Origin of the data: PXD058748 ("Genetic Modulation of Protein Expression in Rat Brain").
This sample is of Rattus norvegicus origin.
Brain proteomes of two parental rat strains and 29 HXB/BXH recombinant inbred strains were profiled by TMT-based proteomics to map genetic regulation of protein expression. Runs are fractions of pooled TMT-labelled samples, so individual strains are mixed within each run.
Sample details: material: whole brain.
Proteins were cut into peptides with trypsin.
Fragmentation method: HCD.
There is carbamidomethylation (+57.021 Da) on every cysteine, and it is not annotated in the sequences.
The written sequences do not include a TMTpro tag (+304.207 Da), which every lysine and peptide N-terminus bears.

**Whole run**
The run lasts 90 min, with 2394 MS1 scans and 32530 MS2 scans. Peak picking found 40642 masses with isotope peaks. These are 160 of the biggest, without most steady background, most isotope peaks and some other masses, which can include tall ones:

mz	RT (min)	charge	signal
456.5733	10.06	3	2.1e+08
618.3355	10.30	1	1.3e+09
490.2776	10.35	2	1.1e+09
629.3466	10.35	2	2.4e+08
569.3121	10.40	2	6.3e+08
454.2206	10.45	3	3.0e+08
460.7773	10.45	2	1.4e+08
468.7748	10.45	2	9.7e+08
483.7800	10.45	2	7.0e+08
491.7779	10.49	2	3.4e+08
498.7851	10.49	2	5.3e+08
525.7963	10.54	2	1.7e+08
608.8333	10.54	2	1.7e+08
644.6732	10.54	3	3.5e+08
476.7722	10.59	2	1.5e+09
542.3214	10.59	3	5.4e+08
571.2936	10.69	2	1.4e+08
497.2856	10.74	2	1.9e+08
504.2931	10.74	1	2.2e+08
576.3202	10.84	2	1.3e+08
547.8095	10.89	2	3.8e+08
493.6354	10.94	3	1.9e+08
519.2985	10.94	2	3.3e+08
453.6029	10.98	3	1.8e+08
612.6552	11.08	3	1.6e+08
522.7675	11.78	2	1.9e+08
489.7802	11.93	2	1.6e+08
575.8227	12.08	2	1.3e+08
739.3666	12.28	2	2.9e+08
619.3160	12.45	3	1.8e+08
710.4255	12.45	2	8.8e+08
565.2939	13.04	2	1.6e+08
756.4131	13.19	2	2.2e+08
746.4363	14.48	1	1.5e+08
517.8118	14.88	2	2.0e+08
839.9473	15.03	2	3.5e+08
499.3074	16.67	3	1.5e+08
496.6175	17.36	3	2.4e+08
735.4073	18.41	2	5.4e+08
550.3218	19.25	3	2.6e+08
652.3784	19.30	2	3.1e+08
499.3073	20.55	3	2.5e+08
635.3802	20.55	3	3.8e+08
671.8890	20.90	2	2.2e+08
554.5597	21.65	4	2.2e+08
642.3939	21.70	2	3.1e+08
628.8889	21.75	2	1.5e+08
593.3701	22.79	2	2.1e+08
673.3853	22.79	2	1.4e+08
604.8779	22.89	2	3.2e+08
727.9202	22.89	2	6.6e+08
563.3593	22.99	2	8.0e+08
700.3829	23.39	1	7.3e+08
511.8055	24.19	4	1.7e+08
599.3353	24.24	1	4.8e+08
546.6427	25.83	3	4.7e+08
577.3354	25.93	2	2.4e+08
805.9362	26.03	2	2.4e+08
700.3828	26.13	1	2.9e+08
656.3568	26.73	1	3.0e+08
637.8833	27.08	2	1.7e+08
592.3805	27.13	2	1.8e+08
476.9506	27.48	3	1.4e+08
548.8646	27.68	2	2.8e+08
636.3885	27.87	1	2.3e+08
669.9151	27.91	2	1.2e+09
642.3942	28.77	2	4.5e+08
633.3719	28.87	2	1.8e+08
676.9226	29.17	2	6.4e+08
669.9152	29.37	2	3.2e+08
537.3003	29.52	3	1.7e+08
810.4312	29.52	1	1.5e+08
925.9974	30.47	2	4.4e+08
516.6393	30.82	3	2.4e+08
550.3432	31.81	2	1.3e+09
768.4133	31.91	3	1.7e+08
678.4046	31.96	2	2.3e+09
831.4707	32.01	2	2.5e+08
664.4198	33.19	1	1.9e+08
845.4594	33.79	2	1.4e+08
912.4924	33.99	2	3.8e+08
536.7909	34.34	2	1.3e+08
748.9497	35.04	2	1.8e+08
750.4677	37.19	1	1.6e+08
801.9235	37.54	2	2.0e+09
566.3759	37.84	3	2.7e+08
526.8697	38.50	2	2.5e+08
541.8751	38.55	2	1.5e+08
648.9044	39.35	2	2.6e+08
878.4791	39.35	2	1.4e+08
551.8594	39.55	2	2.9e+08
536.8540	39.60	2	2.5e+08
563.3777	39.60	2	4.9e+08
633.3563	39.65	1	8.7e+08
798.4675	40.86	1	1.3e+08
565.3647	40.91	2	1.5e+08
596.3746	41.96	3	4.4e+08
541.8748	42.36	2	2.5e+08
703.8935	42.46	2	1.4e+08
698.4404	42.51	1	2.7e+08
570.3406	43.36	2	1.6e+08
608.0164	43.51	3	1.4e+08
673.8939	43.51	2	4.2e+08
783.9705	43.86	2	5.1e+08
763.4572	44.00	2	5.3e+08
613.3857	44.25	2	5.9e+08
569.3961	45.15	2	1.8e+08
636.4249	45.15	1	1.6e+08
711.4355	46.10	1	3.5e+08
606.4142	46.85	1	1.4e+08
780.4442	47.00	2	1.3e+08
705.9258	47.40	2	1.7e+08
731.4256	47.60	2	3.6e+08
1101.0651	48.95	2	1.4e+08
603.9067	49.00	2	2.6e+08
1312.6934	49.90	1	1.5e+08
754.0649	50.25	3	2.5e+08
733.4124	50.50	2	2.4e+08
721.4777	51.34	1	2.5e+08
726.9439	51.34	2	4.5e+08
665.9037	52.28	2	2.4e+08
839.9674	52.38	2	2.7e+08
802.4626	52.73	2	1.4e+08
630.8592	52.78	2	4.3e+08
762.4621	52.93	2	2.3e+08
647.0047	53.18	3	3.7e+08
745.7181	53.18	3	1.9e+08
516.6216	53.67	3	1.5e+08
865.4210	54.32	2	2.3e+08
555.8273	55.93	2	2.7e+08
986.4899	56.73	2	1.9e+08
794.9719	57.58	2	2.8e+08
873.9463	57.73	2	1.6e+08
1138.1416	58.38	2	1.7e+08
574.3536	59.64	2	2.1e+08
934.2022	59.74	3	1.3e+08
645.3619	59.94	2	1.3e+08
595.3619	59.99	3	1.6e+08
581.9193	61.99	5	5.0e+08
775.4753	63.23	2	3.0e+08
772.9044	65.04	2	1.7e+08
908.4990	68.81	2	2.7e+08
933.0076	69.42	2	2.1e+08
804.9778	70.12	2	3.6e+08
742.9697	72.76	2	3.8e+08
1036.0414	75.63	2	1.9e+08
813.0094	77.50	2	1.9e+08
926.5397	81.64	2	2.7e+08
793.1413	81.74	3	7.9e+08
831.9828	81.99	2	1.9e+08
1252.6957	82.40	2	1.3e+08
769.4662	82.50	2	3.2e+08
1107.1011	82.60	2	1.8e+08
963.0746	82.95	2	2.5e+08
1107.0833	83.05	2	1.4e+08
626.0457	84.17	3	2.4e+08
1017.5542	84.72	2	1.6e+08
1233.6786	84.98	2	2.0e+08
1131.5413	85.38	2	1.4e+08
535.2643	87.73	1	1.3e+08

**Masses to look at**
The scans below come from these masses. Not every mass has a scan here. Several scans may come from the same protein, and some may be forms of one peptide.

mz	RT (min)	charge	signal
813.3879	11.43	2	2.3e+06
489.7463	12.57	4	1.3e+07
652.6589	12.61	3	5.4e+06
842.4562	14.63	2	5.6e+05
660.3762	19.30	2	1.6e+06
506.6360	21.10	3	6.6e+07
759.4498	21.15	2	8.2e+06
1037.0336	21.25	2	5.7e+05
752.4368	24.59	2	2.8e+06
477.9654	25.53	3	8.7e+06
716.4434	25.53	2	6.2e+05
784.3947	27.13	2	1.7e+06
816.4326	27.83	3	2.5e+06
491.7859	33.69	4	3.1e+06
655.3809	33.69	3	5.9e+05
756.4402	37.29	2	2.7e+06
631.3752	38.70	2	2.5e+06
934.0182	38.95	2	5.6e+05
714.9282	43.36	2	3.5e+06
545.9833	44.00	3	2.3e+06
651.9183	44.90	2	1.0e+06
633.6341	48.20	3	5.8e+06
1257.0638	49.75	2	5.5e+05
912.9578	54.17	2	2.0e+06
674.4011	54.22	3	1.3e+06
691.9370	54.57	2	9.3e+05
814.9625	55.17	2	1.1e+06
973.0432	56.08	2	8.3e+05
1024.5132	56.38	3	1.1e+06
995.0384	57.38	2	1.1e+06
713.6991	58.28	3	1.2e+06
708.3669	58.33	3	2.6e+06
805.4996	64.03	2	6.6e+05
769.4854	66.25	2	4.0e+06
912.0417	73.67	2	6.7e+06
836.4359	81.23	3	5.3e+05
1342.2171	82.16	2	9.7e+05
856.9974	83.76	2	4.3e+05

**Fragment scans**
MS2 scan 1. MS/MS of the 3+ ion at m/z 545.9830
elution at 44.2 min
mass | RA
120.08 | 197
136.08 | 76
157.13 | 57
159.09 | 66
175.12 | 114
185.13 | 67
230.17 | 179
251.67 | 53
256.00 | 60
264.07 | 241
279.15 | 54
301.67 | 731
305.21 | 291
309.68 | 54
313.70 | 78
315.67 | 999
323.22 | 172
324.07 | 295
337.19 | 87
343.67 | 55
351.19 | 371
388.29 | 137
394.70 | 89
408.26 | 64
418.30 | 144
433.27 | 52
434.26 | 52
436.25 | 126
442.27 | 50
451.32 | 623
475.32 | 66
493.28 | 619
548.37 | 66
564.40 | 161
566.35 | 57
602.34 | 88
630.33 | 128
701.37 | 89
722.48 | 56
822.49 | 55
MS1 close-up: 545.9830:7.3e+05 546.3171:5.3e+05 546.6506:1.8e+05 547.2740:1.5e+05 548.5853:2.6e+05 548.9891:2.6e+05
Rank 1: MGHALEEIK [99%]
From: KH RNA binding domain containing, signal transduction associated 3 (Khdrbs3, A0ABK0LBZ8)
Ions assigned: 157.13: internal-AL-CO; 185.13: internal-AL; 305.21: tag ion; 315.67: b3++; 351.19: b4++; 408.26: a1; 436.25: b1; 451.32: y1; 493.28: b2; 564.40: y2; 602.34: a3; 630.33: b3; 701.37: b4; 822.49: y4

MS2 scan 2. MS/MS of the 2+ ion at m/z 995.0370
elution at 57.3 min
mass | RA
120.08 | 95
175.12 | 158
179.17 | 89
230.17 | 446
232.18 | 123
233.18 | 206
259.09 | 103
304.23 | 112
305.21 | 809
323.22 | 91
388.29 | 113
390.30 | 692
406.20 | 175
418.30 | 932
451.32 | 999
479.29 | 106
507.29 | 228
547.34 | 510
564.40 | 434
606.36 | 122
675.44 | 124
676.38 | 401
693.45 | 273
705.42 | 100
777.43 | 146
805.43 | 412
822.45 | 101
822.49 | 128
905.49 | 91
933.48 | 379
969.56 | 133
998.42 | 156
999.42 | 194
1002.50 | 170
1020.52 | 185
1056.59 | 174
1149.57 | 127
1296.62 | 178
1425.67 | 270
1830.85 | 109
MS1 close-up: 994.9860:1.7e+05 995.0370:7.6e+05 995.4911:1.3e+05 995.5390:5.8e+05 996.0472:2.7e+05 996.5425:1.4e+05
Rank 1: IEEEQSFEELK [99%]
From: Vacuolar protein sorting 13 homolog D (Vps13d, A0A8I6GHP9)
Ions assigned: 120.08: imm F; 259.09: internal-EE; 305.21: tag ion; 390.30: a1; 418.30: b1; 451.32: y1; 547.34: b2; 564.40: y2; 675.44: y3-H2O; 676.38: b3; 693.45: y3; 777.43: a4; 805.43: b4; 822.49: y4; 905.49: a5; 933.48: b5; 969.56: y5; 1002.50: b6-H2O; 1020.52: b6; 1056.59: y6; 1149.57: b7-H2O; 1296.62: b8; 1425.67: b9

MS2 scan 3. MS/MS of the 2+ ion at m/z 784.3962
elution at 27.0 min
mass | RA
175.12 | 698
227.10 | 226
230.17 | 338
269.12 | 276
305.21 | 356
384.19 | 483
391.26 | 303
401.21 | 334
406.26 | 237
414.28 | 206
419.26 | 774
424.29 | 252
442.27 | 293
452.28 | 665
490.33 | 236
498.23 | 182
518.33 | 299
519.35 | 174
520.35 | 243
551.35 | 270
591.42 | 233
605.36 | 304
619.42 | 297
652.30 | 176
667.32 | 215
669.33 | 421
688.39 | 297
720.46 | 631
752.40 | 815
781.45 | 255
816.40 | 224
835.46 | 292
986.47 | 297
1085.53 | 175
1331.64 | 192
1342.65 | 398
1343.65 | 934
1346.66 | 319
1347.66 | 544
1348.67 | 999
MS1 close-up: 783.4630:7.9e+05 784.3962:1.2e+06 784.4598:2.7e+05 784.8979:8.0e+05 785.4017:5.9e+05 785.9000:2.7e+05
Rank 1: NVSM[+15.9949]FPGNPER [99%]
From: Solute carrier family 12 member 5 (Slc12a5, Q63633)
Ions assigned: 175.12: y1; 269.12: internal-PGN; 305.21: tag ion; 384.19: y3-NH3; 391.26: a1; 401.21: y3; 419.26: b1; 490.33: a2; 498.23: y4-NH3; 518.33: b2; 605.36: b3; 652.30: y6-NH3; 669.33: y6; 688.39: b4-CH4SO; 752.40: b4; 816.40: y7; 835.46: b5-CH4SO; 986.47: y9-CH4SO; 1085.53: y10-CH4SO

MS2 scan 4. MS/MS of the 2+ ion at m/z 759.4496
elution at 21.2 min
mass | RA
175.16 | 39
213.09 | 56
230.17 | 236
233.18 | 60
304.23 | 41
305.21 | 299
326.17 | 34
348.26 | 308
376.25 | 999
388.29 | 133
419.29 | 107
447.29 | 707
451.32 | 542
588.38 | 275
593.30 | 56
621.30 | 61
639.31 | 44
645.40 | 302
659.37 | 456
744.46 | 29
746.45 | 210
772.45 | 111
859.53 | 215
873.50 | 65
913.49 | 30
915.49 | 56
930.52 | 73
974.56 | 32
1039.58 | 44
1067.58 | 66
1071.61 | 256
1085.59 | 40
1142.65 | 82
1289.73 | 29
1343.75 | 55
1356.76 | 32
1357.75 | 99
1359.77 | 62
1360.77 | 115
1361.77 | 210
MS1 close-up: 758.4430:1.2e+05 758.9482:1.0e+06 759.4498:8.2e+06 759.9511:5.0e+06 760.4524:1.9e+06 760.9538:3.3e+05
Rank 1: AAPDITGHK [99%]
From: Neuroplastin (Nptn, P97546)
Ions assigned: 213.09: internal-PD; 305.21: tag ion; 326.17: internal-PDI; 348.26: a1; 376.25: b1; 419.29: a2; 447.29: b2; 451.32: y1; 588.38: y2; 621.30: internal-PDITGH; 645.40: y3; 659.37: b4; 744.46: a5; 746.45: y4; 772.45: b5; 859.53: y5; 873.50: b6; 930.52: b7; 974.56: y6; 1039.58: a8; 1067.58: b8; 1071.61: y7; 1142.65: y8

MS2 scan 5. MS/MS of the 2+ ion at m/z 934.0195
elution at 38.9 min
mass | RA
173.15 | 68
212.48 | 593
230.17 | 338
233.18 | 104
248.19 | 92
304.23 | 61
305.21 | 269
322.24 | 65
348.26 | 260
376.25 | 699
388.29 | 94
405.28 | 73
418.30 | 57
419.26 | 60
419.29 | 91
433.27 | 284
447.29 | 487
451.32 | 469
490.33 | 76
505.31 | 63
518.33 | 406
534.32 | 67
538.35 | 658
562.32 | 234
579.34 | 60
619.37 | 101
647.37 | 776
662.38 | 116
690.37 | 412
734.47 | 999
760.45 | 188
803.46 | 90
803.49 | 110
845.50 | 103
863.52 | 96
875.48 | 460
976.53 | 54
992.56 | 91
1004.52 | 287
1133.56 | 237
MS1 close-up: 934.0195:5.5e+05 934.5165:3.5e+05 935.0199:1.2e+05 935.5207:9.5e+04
Rank 1: AAARGGFGHEASK [45%]; else something else [55%]
From: Proline-rich coiled-coil 2B (Prrc2b, D3ZZ51), if the peptide is right
Ions assigned: 305.21: tag ion; 348.26: a1; 376.25: b1; 419.29: a2; 447.29: b2; 451.32: y1; 490.33: a3; 518.33: b3; 538.35: y2; 992.56: b8

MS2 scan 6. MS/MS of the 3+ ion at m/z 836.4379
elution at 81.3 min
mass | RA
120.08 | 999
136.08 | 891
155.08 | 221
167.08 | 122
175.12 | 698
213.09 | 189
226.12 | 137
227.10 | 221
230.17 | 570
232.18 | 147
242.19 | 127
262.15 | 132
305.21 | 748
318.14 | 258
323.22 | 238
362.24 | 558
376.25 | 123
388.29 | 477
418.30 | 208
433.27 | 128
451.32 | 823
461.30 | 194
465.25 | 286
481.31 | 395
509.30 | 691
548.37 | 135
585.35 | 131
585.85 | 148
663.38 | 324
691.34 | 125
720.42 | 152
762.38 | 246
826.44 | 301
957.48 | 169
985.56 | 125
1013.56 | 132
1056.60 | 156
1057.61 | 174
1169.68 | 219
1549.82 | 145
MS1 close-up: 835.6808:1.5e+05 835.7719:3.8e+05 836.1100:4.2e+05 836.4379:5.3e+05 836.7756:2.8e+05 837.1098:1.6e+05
Rank 1: SIQSLHNQICSFEIEIER [60%]; else something else [40%]
From: TNF receptor-associated factor (Traf3, A0A0G2K7X2), if the peptide is right
Ions assigned: 120.08: imm F; 175.12: y1; 305.21: tag ion; 663.38: b9++; 720.42: b4

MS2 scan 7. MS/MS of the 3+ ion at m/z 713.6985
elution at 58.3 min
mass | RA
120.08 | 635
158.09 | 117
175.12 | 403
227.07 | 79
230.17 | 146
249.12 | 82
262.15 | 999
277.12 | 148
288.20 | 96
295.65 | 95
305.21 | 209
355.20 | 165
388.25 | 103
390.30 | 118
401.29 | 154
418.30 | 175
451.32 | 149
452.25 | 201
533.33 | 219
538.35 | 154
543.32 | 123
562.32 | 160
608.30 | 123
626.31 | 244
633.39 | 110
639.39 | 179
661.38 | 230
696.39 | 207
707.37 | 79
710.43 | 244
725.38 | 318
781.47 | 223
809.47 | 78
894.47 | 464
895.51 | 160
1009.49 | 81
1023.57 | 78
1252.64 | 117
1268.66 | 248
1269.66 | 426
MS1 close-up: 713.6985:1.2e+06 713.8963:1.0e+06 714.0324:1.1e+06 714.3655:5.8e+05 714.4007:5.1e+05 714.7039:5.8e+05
Rank 1: M[+15.9949]SSVFEDQNAATHLIR [99%]
From: [Pyruvate dehydrogenase [acetyl-transferring]]-phosphatase 1, mitochondrial (Pdp1, O88483)
Ions assigned: 120.08: imm F; 158.09: y1-NH3; 175.12: y1; 249.12: internal-FE-CO; 277.12: internal-FE; 288.20: y2; 305.21: tag ion; 401.29: y3; 452.25: b1; 538.35: y4; 562.32: b3-CH4SO; 608.30: b3-H2O; 626.31: b3; 639.39: y5; 661.38: b4-CH4SO; 707.37: b4-H2O; 710.43: y6; 725.38: b4; 781.47: y7; 895.51: y8; 1023.57: y9

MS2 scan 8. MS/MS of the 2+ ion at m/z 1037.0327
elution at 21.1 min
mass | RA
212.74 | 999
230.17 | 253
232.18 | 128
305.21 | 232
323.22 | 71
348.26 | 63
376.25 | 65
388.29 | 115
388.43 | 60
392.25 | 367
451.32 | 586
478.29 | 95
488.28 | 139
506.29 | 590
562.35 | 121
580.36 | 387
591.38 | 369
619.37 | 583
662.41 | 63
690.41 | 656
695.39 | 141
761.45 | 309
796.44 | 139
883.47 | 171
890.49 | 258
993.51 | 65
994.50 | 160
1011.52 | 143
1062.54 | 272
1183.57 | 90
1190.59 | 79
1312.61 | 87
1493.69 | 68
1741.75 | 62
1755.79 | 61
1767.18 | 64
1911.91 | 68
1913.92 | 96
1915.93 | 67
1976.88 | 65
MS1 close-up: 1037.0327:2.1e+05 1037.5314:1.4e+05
Rank 1: SNIAAEGDQSTDEK [99%]
From: Nuclear receptor coactivator 7 (Ncoa7, F1LWN1)
Ions assigned: 305.21: tag ion; 392.25: b1; 451.32: y1; 478.29: a2; 488.28: b2-H2O; 506.29: b2; 562.35: y2-H2O; 580.36: y2; 591.38: a3; 619.37: b3; 662.41: a4; 690.41: b4; 695.39: y3; 761.45: b5; 796.44: y4; 883.47: y5; 890.49: b6; 993.51: y6-H2O; 994.50: y6-NH3; 1011.52: y6; 1062.54: b8; 1183.57: y8; 1190.59: b9; 1312.61: y9; 1493.69: b12

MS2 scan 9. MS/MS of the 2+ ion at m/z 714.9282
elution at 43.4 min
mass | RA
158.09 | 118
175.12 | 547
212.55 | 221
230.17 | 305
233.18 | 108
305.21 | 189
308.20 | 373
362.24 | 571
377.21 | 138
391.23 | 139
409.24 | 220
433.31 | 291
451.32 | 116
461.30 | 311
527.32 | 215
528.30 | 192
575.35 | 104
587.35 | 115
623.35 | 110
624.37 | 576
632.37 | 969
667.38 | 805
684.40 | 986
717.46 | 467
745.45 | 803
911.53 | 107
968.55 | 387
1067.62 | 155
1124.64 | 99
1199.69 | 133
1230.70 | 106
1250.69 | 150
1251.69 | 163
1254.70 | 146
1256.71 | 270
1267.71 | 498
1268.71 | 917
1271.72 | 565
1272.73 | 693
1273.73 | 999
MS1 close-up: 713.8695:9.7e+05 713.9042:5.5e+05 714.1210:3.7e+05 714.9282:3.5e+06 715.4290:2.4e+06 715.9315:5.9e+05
Rank 1: GVGGGIPPITTR [99%]
From: Plexin-B1 (Plxnb1, D3ZDX5)
Ions assigned: 158.09: y1-NH3; 175.12: y1; 305.21: tag ion; 308.20: internal-IPP; 362.24: b1; 377.21: y3; 409.24: internal-PPIT; 433.31: a2; 461.30: b2; 575.35: b4; 587.35: y5; 632.37: b5; 667.38: y6-NH3; 684.40: y6; 717.46: a6; 745.45: b6; 911.53: y9; 968.55: y10; 1067.62: y11

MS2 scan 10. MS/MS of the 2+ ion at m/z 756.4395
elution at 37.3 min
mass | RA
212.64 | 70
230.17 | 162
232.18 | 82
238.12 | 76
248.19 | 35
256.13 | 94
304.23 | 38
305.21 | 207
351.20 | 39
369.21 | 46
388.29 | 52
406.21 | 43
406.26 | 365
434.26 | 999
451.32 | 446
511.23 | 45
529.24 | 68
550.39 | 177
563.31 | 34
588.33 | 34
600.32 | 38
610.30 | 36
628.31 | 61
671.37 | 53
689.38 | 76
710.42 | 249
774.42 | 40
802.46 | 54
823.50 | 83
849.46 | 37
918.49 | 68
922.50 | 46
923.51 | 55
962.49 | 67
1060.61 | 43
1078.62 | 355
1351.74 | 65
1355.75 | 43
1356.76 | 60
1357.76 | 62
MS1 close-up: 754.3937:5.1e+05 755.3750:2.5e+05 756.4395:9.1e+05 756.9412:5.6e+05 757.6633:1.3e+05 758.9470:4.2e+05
Rank 1: EPGTLCVK [99%]
From: Nuclear receptor coactivator 7 (Ncoa7, F1LWN1)
Ions assigned: 238.12: internal-PGT-H2O; 256.13: internal-PGT; 305.21: tag ion; 369.21: internal-PGTL; 406.26: a1; 434.26: b1; 451.32: y1; 529.24: internal-PGTLC; 550.39: y2; 588.33: b3; 628.31: internal-PGTLCV; 671.37: b4-H2O; 689.38: b4; 710.42: y3; 802.46: b5; 823.50: y4; 962.49: b6; 1060.61: y7-H2O; 1078.62: y7

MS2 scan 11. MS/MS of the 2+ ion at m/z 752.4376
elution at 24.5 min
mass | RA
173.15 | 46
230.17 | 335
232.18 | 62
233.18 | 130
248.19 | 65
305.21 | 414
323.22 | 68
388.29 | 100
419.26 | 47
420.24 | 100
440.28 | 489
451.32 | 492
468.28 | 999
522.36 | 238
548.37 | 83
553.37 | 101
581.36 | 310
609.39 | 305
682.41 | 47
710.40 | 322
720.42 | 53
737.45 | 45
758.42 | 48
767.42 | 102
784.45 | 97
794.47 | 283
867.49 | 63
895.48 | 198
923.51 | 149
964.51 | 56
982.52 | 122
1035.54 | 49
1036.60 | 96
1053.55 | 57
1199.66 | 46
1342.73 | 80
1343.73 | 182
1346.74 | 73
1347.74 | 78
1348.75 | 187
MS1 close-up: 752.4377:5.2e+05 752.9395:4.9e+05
Rank 1: YIEGQSAK [99%]
From: Complement factor H (Cfh, Q91YB6)
Ions assigned: 305.21: tag ion; 440.28: a1; 451.32: y1; 468.28: b1; 522.36: y2; 553.37: a2; 581.36: b2; 609.39: y3; 682.41: a3; 710.40: b3; 720.42: y4-NH3; 737.45: y4; 767.42: b4; 794.47: y5; 867.49: a5; 895.48: b5; 923.51: y6; 964.51: b6-H2O; 982.52: b6; 1035.54: b7-H2O; 1036.60: y7; 1053.55: b7

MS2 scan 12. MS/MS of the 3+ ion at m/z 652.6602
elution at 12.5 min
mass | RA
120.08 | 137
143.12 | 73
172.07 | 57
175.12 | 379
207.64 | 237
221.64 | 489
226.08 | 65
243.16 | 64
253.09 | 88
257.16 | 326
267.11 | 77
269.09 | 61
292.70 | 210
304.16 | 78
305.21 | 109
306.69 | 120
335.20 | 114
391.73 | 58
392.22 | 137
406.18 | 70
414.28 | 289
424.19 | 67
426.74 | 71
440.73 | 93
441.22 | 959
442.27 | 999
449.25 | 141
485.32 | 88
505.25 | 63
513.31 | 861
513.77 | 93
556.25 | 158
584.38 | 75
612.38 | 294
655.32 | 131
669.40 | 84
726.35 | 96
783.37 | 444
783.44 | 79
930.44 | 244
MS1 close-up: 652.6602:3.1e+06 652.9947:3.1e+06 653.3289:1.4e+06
Rank 1: HAVGNNEFGAVDHER [99%]
From: [Pyruvate dehydrogenase [acetyl-transferring]]-phosphatase 1, mitochondrial (Pdp1, O88483)
Ions assigned: 120.08: imm F; 172.07: internal-GN; 175.12: y1; 221.64: b1++; 253.09: internal-DH; 257.16: b2++; 267.11: internal-HE; 304.16: y2; 305.21: tag ion; 306.69: b3++; 335.20: b4++; 392.22: b5++; 414.28: a1; 424.19: y3-NH3; 440.73: b6-NH3++; 441.22: y3; 442.27: b1; 449.25: b6++; 485.32: a2; 505.25: b7-NH3++; 513.31: b2; 513.77: b7++; 556.25: y4; 584.38: a3; 612.38: b3; 655.32: y5; 669.40: b4; 726.35: y6; 783.37: y7; 783.44: b5; 930.44: y8

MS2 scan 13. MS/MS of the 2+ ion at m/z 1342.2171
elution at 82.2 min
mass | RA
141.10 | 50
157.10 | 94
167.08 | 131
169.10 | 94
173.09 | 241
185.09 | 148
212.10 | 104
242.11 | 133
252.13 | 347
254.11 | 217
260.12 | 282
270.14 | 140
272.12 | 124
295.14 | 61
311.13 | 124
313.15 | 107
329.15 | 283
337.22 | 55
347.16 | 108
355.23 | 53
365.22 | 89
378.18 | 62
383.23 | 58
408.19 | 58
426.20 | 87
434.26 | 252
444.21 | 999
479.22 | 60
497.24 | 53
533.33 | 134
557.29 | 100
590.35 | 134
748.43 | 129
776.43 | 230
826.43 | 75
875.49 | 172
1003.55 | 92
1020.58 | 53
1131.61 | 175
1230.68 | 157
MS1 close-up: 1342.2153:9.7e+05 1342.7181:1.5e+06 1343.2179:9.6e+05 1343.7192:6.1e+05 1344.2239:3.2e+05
Rank 1: EVGWVQQVPNTTTLPATLPSSGP [99%]
From: Cytoglobin (Cygb, Q921A4)
Ions assigned: 141.10: internal-PA-CO; 157.10: internal-VG; 167.08: internal-PS-H2O; 169.10: internal-PA; 173.09: y2; 185.09: internal-PS; 212.10: internal-PN; 242.11: y3-H2O; 252.13: internal-PAT-H2O; 254.11: internal-PSS-H2O; 260.12: y3; 270.14: internal-PAT; 272.12: internal-PSS; 295.14: internal-PNT-H2O; 313.15: internal-PNT; 329.15: y4-H2O; 347.16: y4; 383.23: internal-TLPA; 426.20: y5-H2O; 434.26: b1; 444.21: y5; 533.33: b2; 557.29: y6; 590.35: b3; 748.43: a4; 776.43: b4; 826.43: y9; 875.49: b5; 1003.55: b6; 1131.61: b7; 1230.68: b8

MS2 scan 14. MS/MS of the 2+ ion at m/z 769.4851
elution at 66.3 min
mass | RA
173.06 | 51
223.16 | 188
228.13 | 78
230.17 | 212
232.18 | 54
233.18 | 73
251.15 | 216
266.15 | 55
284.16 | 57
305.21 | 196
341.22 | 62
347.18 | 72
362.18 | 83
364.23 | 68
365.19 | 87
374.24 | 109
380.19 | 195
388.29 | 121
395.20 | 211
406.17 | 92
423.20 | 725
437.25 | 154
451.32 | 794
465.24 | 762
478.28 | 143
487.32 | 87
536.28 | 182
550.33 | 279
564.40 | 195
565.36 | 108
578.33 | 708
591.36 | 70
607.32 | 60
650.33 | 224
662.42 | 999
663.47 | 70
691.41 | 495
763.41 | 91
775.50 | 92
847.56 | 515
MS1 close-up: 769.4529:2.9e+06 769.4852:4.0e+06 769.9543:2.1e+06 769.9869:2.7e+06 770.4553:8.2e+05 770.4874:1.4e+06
Rank 1: CIIPSVIK [99%]
From: Actin related protein 10 (Actr10, A0A8I6A8R4)
Ions assigned: 266.15: internal-PSV-H2O; 284.16: internal-PSV; 305.21: tag ion; 437.25: a1; 451.32: y1; 465.24: b1; 550.33: a2; 564.40: y2; 578.33: b2; 663.47: y3; 691.41: b3; 847.56: y5

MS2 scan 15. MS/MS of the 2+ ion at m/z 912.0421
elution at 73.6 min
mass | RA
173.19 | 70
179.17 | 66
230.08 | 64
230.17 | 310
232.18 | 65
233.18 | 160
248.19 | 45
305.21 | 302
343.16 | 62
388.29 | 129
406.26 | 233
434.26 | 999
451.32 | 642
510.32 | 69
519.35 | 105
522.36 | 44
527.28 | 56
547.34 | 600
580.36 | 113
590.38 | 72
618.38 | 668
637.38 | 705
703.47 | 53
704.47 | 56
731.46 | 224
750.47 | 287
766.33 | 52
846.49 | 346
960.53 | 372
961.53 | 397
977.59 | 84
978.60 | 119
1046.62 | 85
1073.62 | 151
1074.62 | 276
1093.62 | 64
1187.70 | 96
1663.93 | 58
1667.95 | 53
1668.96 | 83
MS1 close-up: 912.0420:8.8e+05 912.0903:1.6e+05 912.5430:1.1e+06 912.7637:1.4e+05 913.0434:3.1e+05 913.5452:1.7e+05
Rank 1: ELAIDNIIGEK [99%]
From: GRAM domain containing 1B (Gramd1b, A0ABK0LIC7)
Ions assigned: 230.08: internal-DN; 305.21: tag ion; 343.16: internal-IDN; 406.26: a1; 434.26: b1; 451.32: y1; 519.35: a2; 547.34: b2; 580.36: y2; 590.38: a3; 618.38: b3; 637.38: y3; 703.47: a4; 731.46: b4; 750.47: y4; 846.49: b5; 960.53: b6; 961.53: b6 isotope; 977.59: y6; 1073.62: b7; 1074.62: y7-H2O; 1187.70: y8-H2O

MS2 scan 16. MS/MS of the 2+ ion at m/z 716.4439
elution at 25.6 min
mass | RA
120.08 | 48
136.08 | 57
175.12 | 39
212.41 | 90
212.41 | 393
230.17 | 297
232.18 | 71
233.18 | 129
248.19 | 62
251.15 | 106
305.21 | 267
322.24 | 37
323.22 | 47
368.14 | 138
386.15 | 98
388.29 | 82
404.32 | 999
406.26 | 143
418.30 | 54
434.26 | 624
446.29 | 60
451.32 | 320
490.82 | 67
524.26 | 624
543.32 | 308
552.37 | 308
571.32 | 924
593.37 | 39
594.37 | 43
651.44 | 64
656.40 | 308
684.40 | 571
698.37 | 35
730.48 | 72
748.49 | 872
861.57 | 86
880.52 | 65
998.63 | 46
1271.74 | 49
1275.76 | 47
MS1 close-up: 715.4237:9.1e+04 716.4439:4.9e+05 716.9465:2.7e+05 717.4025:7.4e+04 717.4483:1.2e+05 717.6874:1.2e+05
Rank 1: EHLPVTK [99%]
From: Contactin associated protein family member 4 (Cntnap4, A0ABK0L7V6)
Ions assigned: 251.15: internal-HL; 305.21: tag ion; 406.26: a1; 434.26: b1; 451.32: y1; 490.82: y6-H2O++; 543.32: a2; 552.37: y2; 571.32: b2; 651.44: y3; 656.40: a3; 684.40: b3; 730.48: y4-H2O; 748.49: y4; 861.57: y5; 880.52: b5; 998.63: y6

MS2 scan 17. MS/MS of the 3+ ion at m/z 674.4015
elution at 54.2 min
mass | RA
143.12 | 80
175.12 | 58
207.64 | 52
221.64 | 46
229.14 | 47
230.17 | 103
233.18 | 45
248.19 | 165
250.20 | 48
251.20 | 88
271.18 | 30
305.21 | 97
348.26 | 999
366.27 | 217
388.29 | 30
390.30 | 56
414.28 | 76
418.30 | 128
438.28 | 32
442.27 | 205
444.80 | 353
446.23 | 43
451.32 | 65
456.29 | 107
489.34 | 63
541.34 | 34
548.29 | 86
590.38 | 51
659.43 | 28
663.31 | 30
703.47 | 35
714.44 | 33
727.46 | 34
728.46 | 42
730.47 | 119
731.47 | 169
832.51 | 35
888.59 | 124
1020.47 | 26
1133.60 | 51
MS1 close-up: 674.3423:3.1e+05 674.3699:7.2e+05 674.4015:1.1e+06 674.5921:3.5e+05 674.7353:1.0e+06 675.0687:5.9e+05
Rank 1: LATLEGEDPALRK [99%]
From: Pleckstrin and Sec7 domain containing 2 (Psd2, A0ABK0L6K1)
Ions assigned: 305.21: tag ion; 390.30: a1; 418.30: b1; 438.28: internal-PALR; 444.80: y5++; 451.32: y1; 489.34: b2; 590.38: b3; 703.47: b4; 832.51: b5; 888.59: y5; 1133.60: b8

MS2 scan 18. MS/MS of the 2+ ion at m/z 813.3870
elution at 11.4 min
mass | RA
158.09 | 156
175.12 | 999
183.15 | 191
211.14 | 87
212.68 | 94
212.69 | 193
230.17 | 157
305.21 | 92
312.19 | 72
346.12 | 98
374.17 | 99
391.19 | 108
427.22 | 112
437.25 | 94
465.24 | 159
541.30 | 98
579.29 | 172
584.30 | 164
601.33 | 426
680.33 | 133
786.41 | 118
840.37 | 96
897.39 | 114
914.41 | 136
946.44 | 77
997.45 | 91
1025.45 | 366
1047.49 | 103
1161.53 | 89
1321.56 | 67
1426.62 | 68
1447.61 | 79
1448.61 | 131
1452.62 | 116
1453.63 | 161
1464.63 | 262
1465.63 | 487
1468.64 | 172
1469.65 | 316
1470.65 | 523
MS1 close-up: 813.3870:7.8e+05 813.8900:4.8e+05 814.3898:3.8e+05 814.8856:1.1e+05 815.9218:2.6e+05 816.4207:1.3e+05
Rank 1: CNTCGQPITDR [99%]
From: Zyxin (Zyx, D4A7U1)
Ions assigned: 158.09: y1-NH3; 175.12: y1; 183.15: internal-PI-CO; 211.14: internal-PI; 305.21: tag ion; 312.19: internal-PIT; 346.12: internal-CGQ; 374.17: y3-NH3; 391.19: y3; 427.22: internal-PITD; 437.25: a1; 465.24: b1; 579.29: b2; 584.30: y5-NH3; 601.33: y5; 680.33: b3; 786.41: y7; 840.37: b4; 897.39: b5; 946.44: y8; 997.45: a6; 1025.45: b6; 1047.49: y9; 1161.53: y10

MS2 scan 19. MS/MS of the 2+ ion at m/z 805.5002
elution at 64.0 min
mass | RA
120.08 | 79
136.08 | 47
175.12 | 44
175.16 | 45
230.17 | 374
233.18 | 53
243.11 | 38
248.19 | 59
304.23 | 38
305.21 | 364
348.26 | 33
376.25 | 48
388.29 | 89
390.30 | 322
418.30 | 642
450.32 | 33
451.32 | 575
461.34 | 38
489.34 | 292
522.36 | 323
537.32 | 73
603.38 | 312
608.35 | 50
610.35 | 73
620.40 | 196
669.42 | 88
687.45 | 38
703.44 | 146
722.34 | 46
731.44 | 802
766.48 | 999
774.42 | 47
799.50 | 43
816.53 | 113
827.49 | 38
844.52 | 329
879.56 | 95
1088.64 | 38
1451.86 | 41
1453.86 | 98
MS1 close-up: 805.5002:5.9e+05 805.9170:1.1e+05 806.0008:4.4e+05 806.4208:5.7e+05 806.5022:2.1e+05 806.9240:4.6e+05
Rank 1: LANQLPFAK [99%]
From: Armadillo repeat-containing protein 10 (Armc10, B1WBW4)
Ions assigned: 120.08: imm F; 243.11: internal-NQ; 305.21: tag ion; 390.30: a1; 418.30: b1; 451.32: y1; 461.34: a2; 489.34: b2; 522.36: y2; 603.38: b3; 669.42: y3; 703.44: a4; 731.44: b4; 766.48: y4; 816.53: a5; 827.49: b5-NH3; 844.52: b5; 879.56: y5; 1088.64: b7

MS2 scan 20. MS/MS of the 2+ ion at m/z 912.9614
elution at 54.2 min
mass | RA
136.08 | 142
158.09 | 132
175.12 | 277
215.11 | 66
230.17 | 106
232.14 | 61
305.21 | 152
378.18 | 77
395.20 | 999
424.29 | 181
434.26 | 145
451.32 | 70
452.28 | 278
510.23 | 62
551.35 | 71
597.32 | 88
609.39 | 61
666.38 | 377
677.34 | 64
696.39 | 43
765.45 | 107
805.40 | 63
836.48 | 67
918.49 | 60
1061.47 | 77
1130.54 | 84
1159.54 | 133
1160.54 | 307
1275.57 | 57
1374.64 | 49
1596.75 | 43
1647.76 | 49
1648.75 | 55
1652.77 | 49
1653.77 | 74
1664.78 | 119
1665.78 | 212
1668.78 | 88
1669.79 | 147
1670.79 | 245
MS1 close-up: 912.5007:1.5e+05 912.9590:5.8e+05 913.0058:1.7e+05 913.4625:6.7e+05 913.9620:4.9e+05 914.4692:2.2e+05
Rank 1: FVDVAQSTYDYGR [99%]
From: SEC14 domain and spectrin repeat-containing protein 1 (Sestd1, B5DFL9)
Ions assigned: 136.08: imm Y; 158.09: y1-NH3; 175.12: y1; 215.11: y2-NH3; 232.14: y2; 305.21: tag ion; 378.18: y3-NH3; 395.20: y3; 424.29: a1; 452.28: b1; 510.23: y4; 551.35: b2; 666.38: b3; 765.45: b4; 836.48: b5; 1159.54: y10

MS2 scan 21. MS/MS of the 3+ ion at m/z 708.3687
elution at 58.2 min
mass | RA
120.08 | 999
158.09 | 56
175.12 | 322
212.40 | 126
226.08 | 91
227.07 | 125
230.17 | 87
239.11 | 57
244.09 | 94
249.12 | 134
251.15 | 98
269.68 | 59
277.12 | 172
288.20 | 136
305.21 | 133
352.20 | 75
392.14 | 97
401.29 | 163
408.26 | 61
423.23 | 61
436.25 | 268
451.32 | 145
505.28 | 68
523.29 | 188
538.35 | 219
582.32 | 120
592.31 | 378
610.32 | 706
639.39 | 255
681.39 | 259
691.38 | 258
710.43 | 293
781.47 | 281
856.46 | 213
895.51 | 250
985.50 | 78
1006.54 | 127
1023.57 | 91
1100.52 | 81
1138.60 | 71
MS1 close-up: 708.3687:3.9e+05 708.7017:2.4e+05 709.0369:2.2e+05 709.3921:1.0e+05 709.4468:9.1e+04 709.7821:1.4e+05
Against scan 7, the neutral mass is about 15.99 Da lighter. Recurring here: that scan's y2, y3, y4, y5, y6, y7, y8 and y9. Moved by the same mass: scan 7's b1 to 436.25, b3 to 610.32.
Rank 1: MSSVFEDQNAATHLIR [99%]
From: [Pyruvate dehydrogenase [acetyl-transferring]]-phosphatase 1, mitochondrial (Pdp1, O88483)
Ions assigned: 120.08: imm F; 158.09: y1-NH3; 175.12: y1; 239.11: internal-TH; 244.09: internal-DQ; 249.12: internal-FE-CO; 251.15: internal-HL; 269.68: y4++; 277.12: internal-FE; 288.20: y2; 305.21: tag ion; 352.20: internal-THL; 392.14: internal-FED; 401.29: y3; 408.26: a1; 423.23: internal-ATHL; 436.25: b1; 505.28: b2-H2O; 523.29: b2; 538.35: y4; 582.32: a3; 592.31: b3-H2O; 610.32: b3; 639.39: y5; 691.38: b4-H2O; 710.43: y6; 781.47: y7; 856.46: b5; 895.51: y8; 985.50: b6; 1006.54: y9-NH3; 1023.57: y9; 1100.52: b7; 1138.60: y10

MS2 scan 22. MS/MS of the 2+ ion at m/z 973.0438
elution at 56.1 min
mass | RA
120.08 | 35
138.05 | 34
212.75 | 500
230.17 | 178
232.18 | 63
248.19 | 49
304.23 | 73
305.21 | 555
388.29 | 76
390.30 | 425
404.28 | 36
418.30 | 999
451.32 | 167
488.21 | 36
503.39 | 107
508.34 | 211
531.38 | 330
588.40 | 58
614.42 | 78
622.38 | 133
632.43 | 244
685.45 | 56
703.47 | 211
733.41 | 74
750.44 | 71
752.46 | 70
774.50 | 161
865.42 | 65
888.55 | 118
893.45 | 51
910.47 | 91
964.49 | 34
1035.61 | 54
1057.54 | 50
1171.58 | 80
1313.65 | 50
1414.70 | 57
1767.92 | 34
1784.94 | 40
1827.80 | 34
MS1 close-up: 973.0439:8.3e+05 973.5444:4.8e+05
Rank 1: LITAANFCQNGK [99%]
From: WD repeat-containing protein 44 (Wdr44, Q9R037)
Ions assigned: 120.08: imm F; 305.21: tag ion; 390.30: a1; 418.30: b1; 451.32: y1; 503.39: a2; 508.34: y2; 531.38: b2; 614.42: b3-H2O; 622.38: y3; 632.43: b3; 685.45: b4-H2O; 703.47: b4; 733.41: y4-NH3; 750.44: y4; 774.50: b5; 888.55: b6; 893.45: y5-NH3; 910.47: y5; 1035.61: b7; 1057.54: y6; 1171.58: y7; 1313.65: y9; 1414.70: y10

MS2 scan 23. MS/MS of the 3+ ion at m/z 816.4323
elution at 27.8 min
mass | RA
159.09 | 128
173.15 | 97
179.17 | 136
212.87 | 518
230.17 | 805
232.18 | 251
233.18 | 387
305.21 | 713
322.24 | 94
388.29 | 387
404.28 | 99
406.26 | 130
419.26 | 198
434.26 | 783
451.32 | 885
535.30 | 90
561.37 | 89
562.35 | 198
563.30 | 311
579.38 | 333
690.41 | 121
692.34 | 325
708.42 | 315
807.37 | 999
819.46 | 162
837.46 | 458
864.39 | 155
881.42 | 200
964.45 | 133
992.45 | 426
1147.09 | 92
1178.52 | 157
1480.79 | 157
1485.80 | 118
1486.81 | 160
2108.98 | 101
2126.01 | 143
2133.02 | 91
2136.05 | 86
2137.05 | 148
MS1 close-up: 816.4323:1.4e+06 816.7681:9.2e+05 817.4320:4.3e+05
Rank 1: EEEDGQWKEEQK [99%]
From: Protein SEC13 homolog (Sec13, Q5XFW8)
Ions assigned: 159.09: imm W; 305.21: tag ion; 406.26: a1; 434.26: b1; 451.32: y1; 535.30: a2; 561.37: y2-H2O; 562.35: y2-NH3; 563.30: b2; 579.38: y2; 690.41: y3-H2O; 692.34: b3; 708.42: y3; 807.37: b4; 819.46: y4-H2O; 837.46: y4; 864.39: b5; 964.45: a6; 992.45: b6; 1178.52: b7

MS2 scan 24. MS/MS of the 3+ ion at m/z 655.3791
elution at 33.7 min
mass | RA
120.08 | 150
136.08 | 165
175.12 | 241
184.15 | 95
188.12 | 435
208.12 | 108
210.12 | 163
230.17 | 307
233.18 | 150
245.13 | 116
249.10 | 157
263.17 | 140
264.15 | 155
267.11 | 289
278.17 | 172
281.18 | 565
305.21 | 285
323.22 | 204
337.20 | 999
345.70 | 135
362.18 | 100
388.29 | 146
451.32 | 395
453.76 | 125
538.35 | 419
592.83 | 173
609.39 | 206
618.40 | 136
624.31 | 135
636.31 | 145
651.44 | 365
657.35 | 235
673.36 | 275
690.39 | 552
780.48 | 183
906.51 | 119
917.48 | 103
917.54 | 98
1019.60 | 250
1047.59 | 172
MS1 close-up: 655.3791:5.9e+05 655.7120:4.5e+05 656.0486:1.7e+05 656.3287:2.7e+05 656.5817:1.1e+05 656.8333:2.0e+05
Rank 1: NRDPFIHEISK [99%]
From: G-protein coupled receptor-associated sorting protein 1 (Gprasp1, Q920R4)
Ions assigned: 120.08: imm F; 305.21: tag ion; 345.70: b3++; 451.32: y1; 538.35: y2; 592.83: b7++; 624.31: internal-PFIHE; 651.44: y3; 657.35: b8++; 673.36: b3-NH3; 690.39: b3; 780.48: y4; 917.48: b5-NH3; 917.54: y5; 1019.60: a6; 1047.59: b6

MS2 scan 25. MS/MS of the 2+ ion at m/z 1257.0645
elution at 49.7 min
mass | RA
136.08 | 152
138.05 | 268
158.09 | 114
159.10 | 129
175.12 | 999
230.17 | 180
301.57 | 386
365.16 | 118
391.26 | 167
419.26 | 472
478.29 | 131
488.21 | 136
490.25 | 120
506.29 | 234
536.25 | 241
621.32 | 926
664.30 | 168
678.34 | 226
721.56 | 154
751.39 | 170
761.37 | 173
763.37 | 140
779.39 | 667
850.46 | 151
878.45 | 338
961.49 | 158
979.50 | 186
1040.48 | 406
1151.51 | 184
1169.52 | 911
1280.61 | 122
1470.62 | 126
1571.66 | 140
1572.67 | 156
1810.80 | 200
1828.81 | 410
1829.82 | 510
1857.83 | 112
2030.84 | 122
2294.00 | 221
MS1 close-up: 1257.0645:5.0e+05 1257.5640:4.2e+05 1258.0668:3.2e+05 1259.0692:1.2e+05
Rank 1: NSDGTVTWDEYNVQM[+15.9949]YDR [99%]
From: Reticulocalbin-2 (Rcn2, Q62703)
Ions assigned: 136.08: imm Y; 158.09: y1-NH3; 175.12: y1; 391.26: a1; 419.26: b1; 478.29: a2; 506.29: b2; 536.25: y4-CH4SO; 621.32: b3; 664.30: y5-CH4SO; 678.34: b4; 751.39: a5; 761.37: b5-H2O; 763.37: y6-CH4SO; 779.39: b5; 850.46: a6; 878.45: b6; 961.49: b7-H2O; 979.50: b7; 1040.48: y8-CH4SO; 1169.52: y9-CH4SO; 1280.61: b9; 1470.62: y11-CH4SO; 1828.81: y15-CH4SO; 1829.82: y15-CH4SO isotope

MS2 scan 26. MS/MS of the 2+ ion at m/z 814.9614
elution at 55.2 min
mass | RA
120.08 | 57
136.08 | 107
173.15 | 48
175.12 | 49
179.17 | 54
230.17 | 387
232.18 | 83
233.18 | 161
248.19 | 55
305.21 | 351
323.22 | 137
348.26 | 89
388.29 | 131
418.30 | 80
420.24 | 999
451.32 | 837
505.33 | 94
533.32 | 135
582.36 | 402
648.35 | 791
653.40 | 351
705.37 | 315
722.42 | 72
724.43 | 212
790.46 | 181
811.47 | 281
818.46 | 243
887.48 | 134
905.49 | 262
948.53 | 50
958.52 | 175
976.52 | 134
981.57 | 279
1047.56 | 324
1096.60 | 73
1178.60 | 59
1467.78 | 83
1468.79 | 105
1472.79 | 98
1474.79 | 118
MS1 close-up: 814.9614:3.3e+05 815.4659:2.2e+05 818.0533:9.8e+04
Rank 1: DIDGLSAAMK [99%]
From: Mitochondrial potassium channel (Ccdc51, Q5PPN7)
Ions assigned: 305.21: tag ion; 420.24: b1; 451.32: y1; 505.33: a2; 533.32: b2; 582.36: y2; 648.35: b3; 653.40: y3; 705.37: b4; 724.43: y4; 790.46: a5; 811.47: y5; 818.46: b5; 887.48: b6-H2O; 905.49: b6; 948.53: a7; 958.52: b7-H2O; 976.52: b7; 981.57: y7; 1047.56: b8; 1096.60: y8; 1178.60: b9

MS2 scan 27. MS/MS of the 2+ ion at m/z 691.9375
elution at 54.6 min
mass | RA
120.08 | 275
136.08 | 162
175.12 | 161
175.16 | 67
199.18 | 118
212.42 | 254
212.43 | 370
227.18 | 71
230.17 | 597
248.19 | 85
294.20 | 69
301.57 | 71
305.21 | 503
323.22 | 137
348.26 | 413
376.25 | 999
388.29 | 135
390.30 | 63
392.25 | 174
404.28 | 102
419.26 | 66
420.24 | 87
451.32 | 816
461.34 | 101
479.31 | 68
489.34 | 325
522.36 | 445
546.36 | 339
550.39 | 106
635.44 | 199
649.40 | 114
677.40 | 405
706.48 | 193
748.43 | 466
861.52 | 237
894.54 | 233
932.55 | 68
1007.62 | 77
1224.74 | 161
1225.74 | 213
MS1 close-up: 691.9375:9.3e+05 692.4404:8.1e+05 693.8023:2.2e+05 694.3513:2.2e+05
Rank 1: AIGMALAK [99%]
From: Methylglutaconyl-CoA hydratase, mitochondrial (Auh, F1LU71)
Ions assigned: 305.21: tag ion; 348.26: a1; 376.25: b1; 451.32: y1; 461.34: a2; 489.34: b2; 522.36: y2; 546.36: b3; 635.44: y3; 649.40: a4; 677.40: b4; 706.48: y4; 748.43: b5; 861.52: b6; 894.54: y6; 932.55: b7; 1007.62: y7

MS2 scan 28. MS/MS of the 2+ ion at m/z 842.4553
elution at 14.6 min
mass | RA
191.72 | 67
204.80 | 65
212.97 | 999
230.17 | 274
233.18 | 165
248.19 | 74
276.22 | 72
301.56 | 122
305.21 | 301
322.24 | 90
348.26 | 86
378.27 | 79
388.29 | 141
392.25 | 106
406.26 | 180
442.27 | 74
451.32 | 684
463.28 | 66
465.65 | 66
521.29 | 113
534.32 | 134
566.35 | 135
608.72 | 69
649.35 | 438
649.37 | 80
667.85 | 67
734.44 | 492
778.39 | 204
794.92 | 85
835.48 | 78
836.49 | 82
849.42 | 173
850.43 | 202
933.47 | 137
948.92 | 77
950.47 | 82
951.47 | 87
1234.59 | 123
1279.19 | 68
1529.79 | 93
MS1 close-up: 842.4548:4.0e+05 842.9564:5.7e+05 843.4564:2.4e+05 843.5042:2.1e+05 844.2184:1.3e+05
Rank 1: TQDEATPADK [99%]
From: Nucleolar protein 4 (Nol4, D4A3P4)
Ions assigned: 305.21: tag ion; 378.27: a1; 406.26: b1; 451.32: y1; 534.32: b2; 566.35: y2; 649.35: b3; 734.44: y4; 778.39: b4; 835.48: y5; 836.49: y5 isotope; 849.42: b5; 950.47: b6; 951.47: b6 isotope

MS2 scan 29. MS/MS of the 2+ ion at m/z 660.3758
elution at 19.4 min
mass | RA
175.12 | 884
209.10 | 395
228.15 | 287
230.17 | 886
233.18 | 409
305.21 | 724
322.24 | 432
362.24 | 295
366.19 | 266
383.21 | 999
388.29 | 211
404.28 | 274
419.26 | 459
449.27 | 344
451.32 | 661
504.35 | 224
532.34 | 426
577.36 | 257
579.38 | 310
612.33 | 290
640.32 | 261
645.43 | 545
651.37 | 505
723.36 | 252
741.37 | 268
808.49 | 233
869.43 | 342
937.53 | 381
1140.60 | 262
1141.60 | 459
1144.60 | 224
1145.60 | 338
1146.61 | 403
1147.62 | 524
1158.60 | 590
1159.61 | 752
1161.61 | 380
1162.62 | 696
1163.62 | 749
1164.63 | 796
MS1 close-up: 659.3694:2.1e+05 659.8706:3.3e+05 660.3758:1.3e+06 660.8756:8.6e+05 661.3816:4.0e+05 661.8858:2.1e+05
Rank 1: NLLYEHAR [99%]
From: Serine--tRNA ligase, mitochondrial (Sars2, D3ZM09)
Ions assigned: 175.12: y1; 305.21: tag ion; 366.19: y3-NH3; 383.21: y3; 419.26: b1; 504.35: a2; 532.34: b2; 645.43: b3; 651.37: p-H2O++; 808.49: b4; 937.53: b5

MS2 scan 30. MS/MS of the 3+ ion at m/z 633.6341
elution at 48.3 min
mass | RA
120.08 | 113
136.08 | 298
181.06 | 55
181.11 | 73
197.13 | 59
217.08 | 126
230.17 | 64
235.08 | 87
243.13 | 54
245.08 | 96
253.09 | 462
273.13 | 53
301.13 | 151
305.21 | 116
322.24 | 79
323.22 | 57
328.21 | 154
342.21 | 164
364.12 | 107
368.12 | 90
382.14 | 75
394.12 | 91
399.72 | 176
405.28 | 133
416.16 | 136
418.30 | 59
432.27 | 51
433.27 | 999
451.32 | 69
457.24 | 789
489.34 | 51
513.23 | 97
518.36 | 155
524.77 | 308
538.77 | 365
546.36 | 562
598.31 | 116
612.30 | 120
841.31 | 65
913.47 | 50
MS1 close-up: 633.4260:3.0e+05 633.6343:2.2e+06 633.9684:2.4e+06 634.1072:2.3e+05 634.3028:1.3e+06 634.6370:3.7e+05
Rank 1: QLHDDYFYHDEL [99%]
From: Reticulocalbin-2 (Rcn2, Q62703)
Ions assigned: 120.08: imm F; 136.08: imm Y; 217.08: internal-DE-CO; 243.13: y2-H2O; 245.08: internal-DE; 253.09: internal-HD; 273.13: internal-YH-CO; 301.13: internal-YH; 305.21: tag ion; 342.21: b3++; 364.12: internal-HDE-H2O; 368.12: internal-HDD; 382.14: internal-HDE; 394.12: internal-DDY; 399.72: b4++; 405.28: a1; 416.16: internal-YHD; 433.27: b1; 457.24: b5++; 513.23: y4; 518.36: a2; 538.77: b6++; 546.36: b2; 612.30: b7++; 913.47: b5

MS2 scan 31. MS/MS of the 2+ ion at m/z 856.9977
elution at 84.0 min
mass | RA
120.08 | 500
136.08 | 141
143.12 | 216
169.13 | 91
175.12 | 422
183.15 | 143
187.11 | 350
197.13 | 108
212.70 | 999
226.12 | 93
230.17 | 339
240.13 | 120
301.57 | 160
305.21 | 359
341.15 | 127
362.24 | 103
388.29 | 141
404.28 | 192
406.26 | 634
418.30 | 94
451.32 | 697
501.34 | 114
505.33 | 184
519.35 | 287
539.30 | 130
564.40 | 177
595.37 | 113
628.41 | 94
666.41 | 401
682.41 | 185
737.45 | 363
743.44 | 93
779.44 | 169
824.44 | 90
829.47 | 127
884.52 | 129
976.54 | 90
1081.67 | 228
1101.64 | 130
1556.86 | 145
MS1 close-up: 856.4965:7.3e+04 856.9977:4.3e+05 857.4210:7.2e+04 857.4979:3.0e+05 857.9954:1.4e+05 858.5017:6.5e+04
Rank 1: TIFAFFSGSK [99%]
From: Thioredoxin domain-containing protein 17 (Txndc17, B0K010)
Ions assigned: 120.08: imm F; 305.21: tag ion; 406.26: b1; 451.32: y1; 501.34: b2-H2O; 519.35: b2; 595.37: y3; 666.41: b3; 682.41: y4; 737.45: b4; 829.47: y5; 884.52: b5; 976.54: y6

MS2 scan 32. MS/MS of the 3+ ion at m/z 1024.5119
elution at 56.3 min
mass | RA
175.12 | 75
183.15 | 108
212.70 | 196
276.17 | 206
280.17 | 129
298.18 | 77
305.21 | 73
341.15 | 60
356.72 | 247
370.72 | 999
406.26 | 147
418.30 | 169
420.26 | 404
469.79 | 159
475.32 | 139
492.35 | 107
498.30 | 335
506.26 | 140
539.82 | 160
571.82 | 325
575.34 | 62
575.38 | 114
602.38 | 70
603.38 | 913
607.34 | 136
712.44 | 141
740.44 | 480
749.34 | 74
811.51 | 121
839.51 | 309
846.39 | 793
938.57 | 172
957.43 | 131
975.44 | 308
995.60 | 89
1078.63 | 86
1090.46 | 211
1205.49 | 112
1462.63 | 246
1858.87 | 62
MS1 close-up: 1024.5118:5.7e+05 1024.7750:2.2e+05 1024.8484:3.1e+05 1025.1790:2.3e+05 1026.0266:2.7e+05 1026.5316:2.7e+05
Rank 1: LGQHVVGM[+15.9949]APLSVGSLDDEPGGETETR [99%]
From: Elongation factor Ts, mitochondrial (Tsfm, Q9QYU2)
Ions assigned: 175.12: y1; 276.17: y2; 280.17: internal-PLS-H2O; 298.18: internal-PLS; 305.21: tag ion; 341.15: internal-EPGG; 370.72: b4++; 418.30: b1; 420.26: b5++; 469.79: b6++; 475.32: b2; 498.30: b7++; 506.26: y4; 571.82: b8++; 575.38: a3; 603.38: b3; 607.34: b9++; 712.44: a4; 740.44: b4; 749.34: y7; 811.51: a5; 839.51: b5; 846.39: y8; 938.57: b6; 957.43: y9-H2O; 975.44: y9; 995.60: b7; 1078.63: b8-CH4SO; 1090.46: y10; 1205.49: y11; 1462.63: y14; 1858.87: y18

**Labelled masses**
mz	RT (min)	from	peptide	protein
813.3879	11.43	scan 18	CNTCGQPITDR	Zyx
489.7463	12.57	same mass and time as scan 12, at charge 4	HAVGNNEFGAVDHER	Pdp1
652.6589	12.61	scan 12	HAVGNNEFGAVDHER	Pdp1
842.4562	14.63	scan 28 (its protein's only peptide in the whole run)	TQDEATPADK	Nol4 (rests on one peptide)
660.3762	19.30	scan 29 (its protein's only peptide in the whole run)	NLLYEHAR	Sars2 (rests on one peptide)
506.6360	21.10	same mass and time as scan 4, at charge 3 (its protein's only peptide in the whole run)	AAPDITGHK	Nptn (rests on one peptide)
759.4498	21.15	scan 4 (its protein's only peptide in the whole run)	AAPDITGHK	Nptn (rests on one peptide)
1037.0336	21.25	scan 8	SNIAAEGDQSTDEK	Ncoa7
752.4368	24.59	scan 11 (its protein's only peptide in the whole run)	YIEGQSAK	Cfh (rests on one peptide)
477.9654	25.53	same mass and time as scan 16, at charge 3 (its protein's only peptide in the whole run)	EHLPVTK	Cntnap4 (rests on one peptide)
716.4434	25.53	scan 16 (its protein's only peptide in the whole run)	EHLPVTK	Cntnap4 (rests on one peptide)
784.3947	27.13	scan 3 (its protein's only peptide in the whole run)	NVSM[+15.9949]FPGNPER	Slc12a5 (rests on one peptide)
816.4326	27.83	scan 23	EEEDGQWKEEQK	Sec13
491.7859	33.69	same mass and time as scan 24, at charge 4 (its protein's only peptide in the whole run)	NRDPFIHEISK	Gprasp1 (rests on one peptide)
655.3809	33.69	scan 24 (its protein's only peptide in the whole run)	NRDPFIHEISK	Gprasp1 (rests on one peptide)
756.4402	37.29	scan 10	EPGTLCVK	Ncoa7
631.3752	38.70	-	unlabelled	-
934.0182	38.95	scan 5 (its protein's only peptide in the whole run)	AAARGGFGHEASK (only a guess)	Prrc2b, if the peptide is right (rests on one peptide)
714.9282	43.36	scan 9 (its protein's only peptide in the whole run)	GVGGGIPPITTR	Plxnb1 (rests on one peptide)
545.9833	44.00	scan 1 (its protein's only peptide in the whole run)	MGHALEEIK	Khdrbs3 (rests on one peptide)
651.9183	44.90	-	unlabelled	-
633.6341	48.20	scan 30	QLHDDYFYHDEL	Rcn2
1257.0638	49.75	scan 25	NSDGTVTWDEYNVQM[+15.9949]YDR	Rcn2
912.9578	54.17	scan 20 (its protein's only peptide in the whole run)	FVDVAQSTYDYGR	Sestd1 (rests on one peptide)
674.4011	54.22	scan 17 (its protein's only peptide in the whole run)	LATLEGEDPALRK	Psd2 (rests on one peptide)
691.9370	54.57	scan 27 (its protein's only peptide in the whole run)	AIGMALAK	Auh (rests on one peptide)
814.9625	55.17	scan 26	DIDGLSAAMK	Ccdc51
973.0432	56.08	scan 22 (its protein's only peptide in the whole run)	LITAANFCQNGK	Wdr44 (rests on one peptide)
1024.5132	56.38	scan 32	LGQHVVGM[+15.9949]APLSVGSLDDEPGGETETR	Tsfm
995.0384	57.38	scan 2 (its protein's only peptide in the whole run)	IEEEQSFEELK	Vps13d (rests on one peptide)
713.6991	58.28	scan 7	M[+15.9949]SSVFEDQNAATHLIR	Pdp1
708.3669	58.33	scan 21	MSSVFEDQNAATHLIR	Pdp1
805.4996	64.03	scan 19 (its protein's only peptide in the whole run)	LANQLPFAK	Armc10 (rests on one peptide)
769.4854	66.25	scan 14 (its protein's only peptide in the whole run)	CIIPSVIK	Actr10 (rests on one peptide)
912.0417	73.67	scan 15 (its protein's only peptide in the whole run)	ELAIDNIIGEK	Gramd1b (rests on one peptide)
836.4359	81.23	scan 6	SIQSLHNQICSFEIEIER (uncertain)	Traf3, if the peptide is right
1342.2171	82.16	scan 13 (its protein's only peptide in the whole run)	EVGWVQQVPNTTTLPATLPSSGP	Cygb (rests on one peptide)
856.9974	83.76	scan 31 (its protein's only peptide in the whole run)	TIFAFFSGSK	Txndc17 (rests on one peptide)

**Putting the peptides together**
- Scans 7, 12 and 21: 2 peptides of [Pyruvate dehydrogenase [acetyl-transferring]]-phosphatase 1, mitochondrial (Pdp1, O88483). These scans cover residues 469-499 of its 538 residues.
- Scans 8 and 10: 2 peptides of Nuclear receptor coactivator 7 (Ncoa7, F1LWN1). These scans cover residues 56-69 and 577-584 of its 968 residues.
- Scans 25 and 30: 2 peptides of Reticulocalbin-2 (Rcn2, Q62703). These scans cover residues 115-132 and 309-320 of its 320 residues.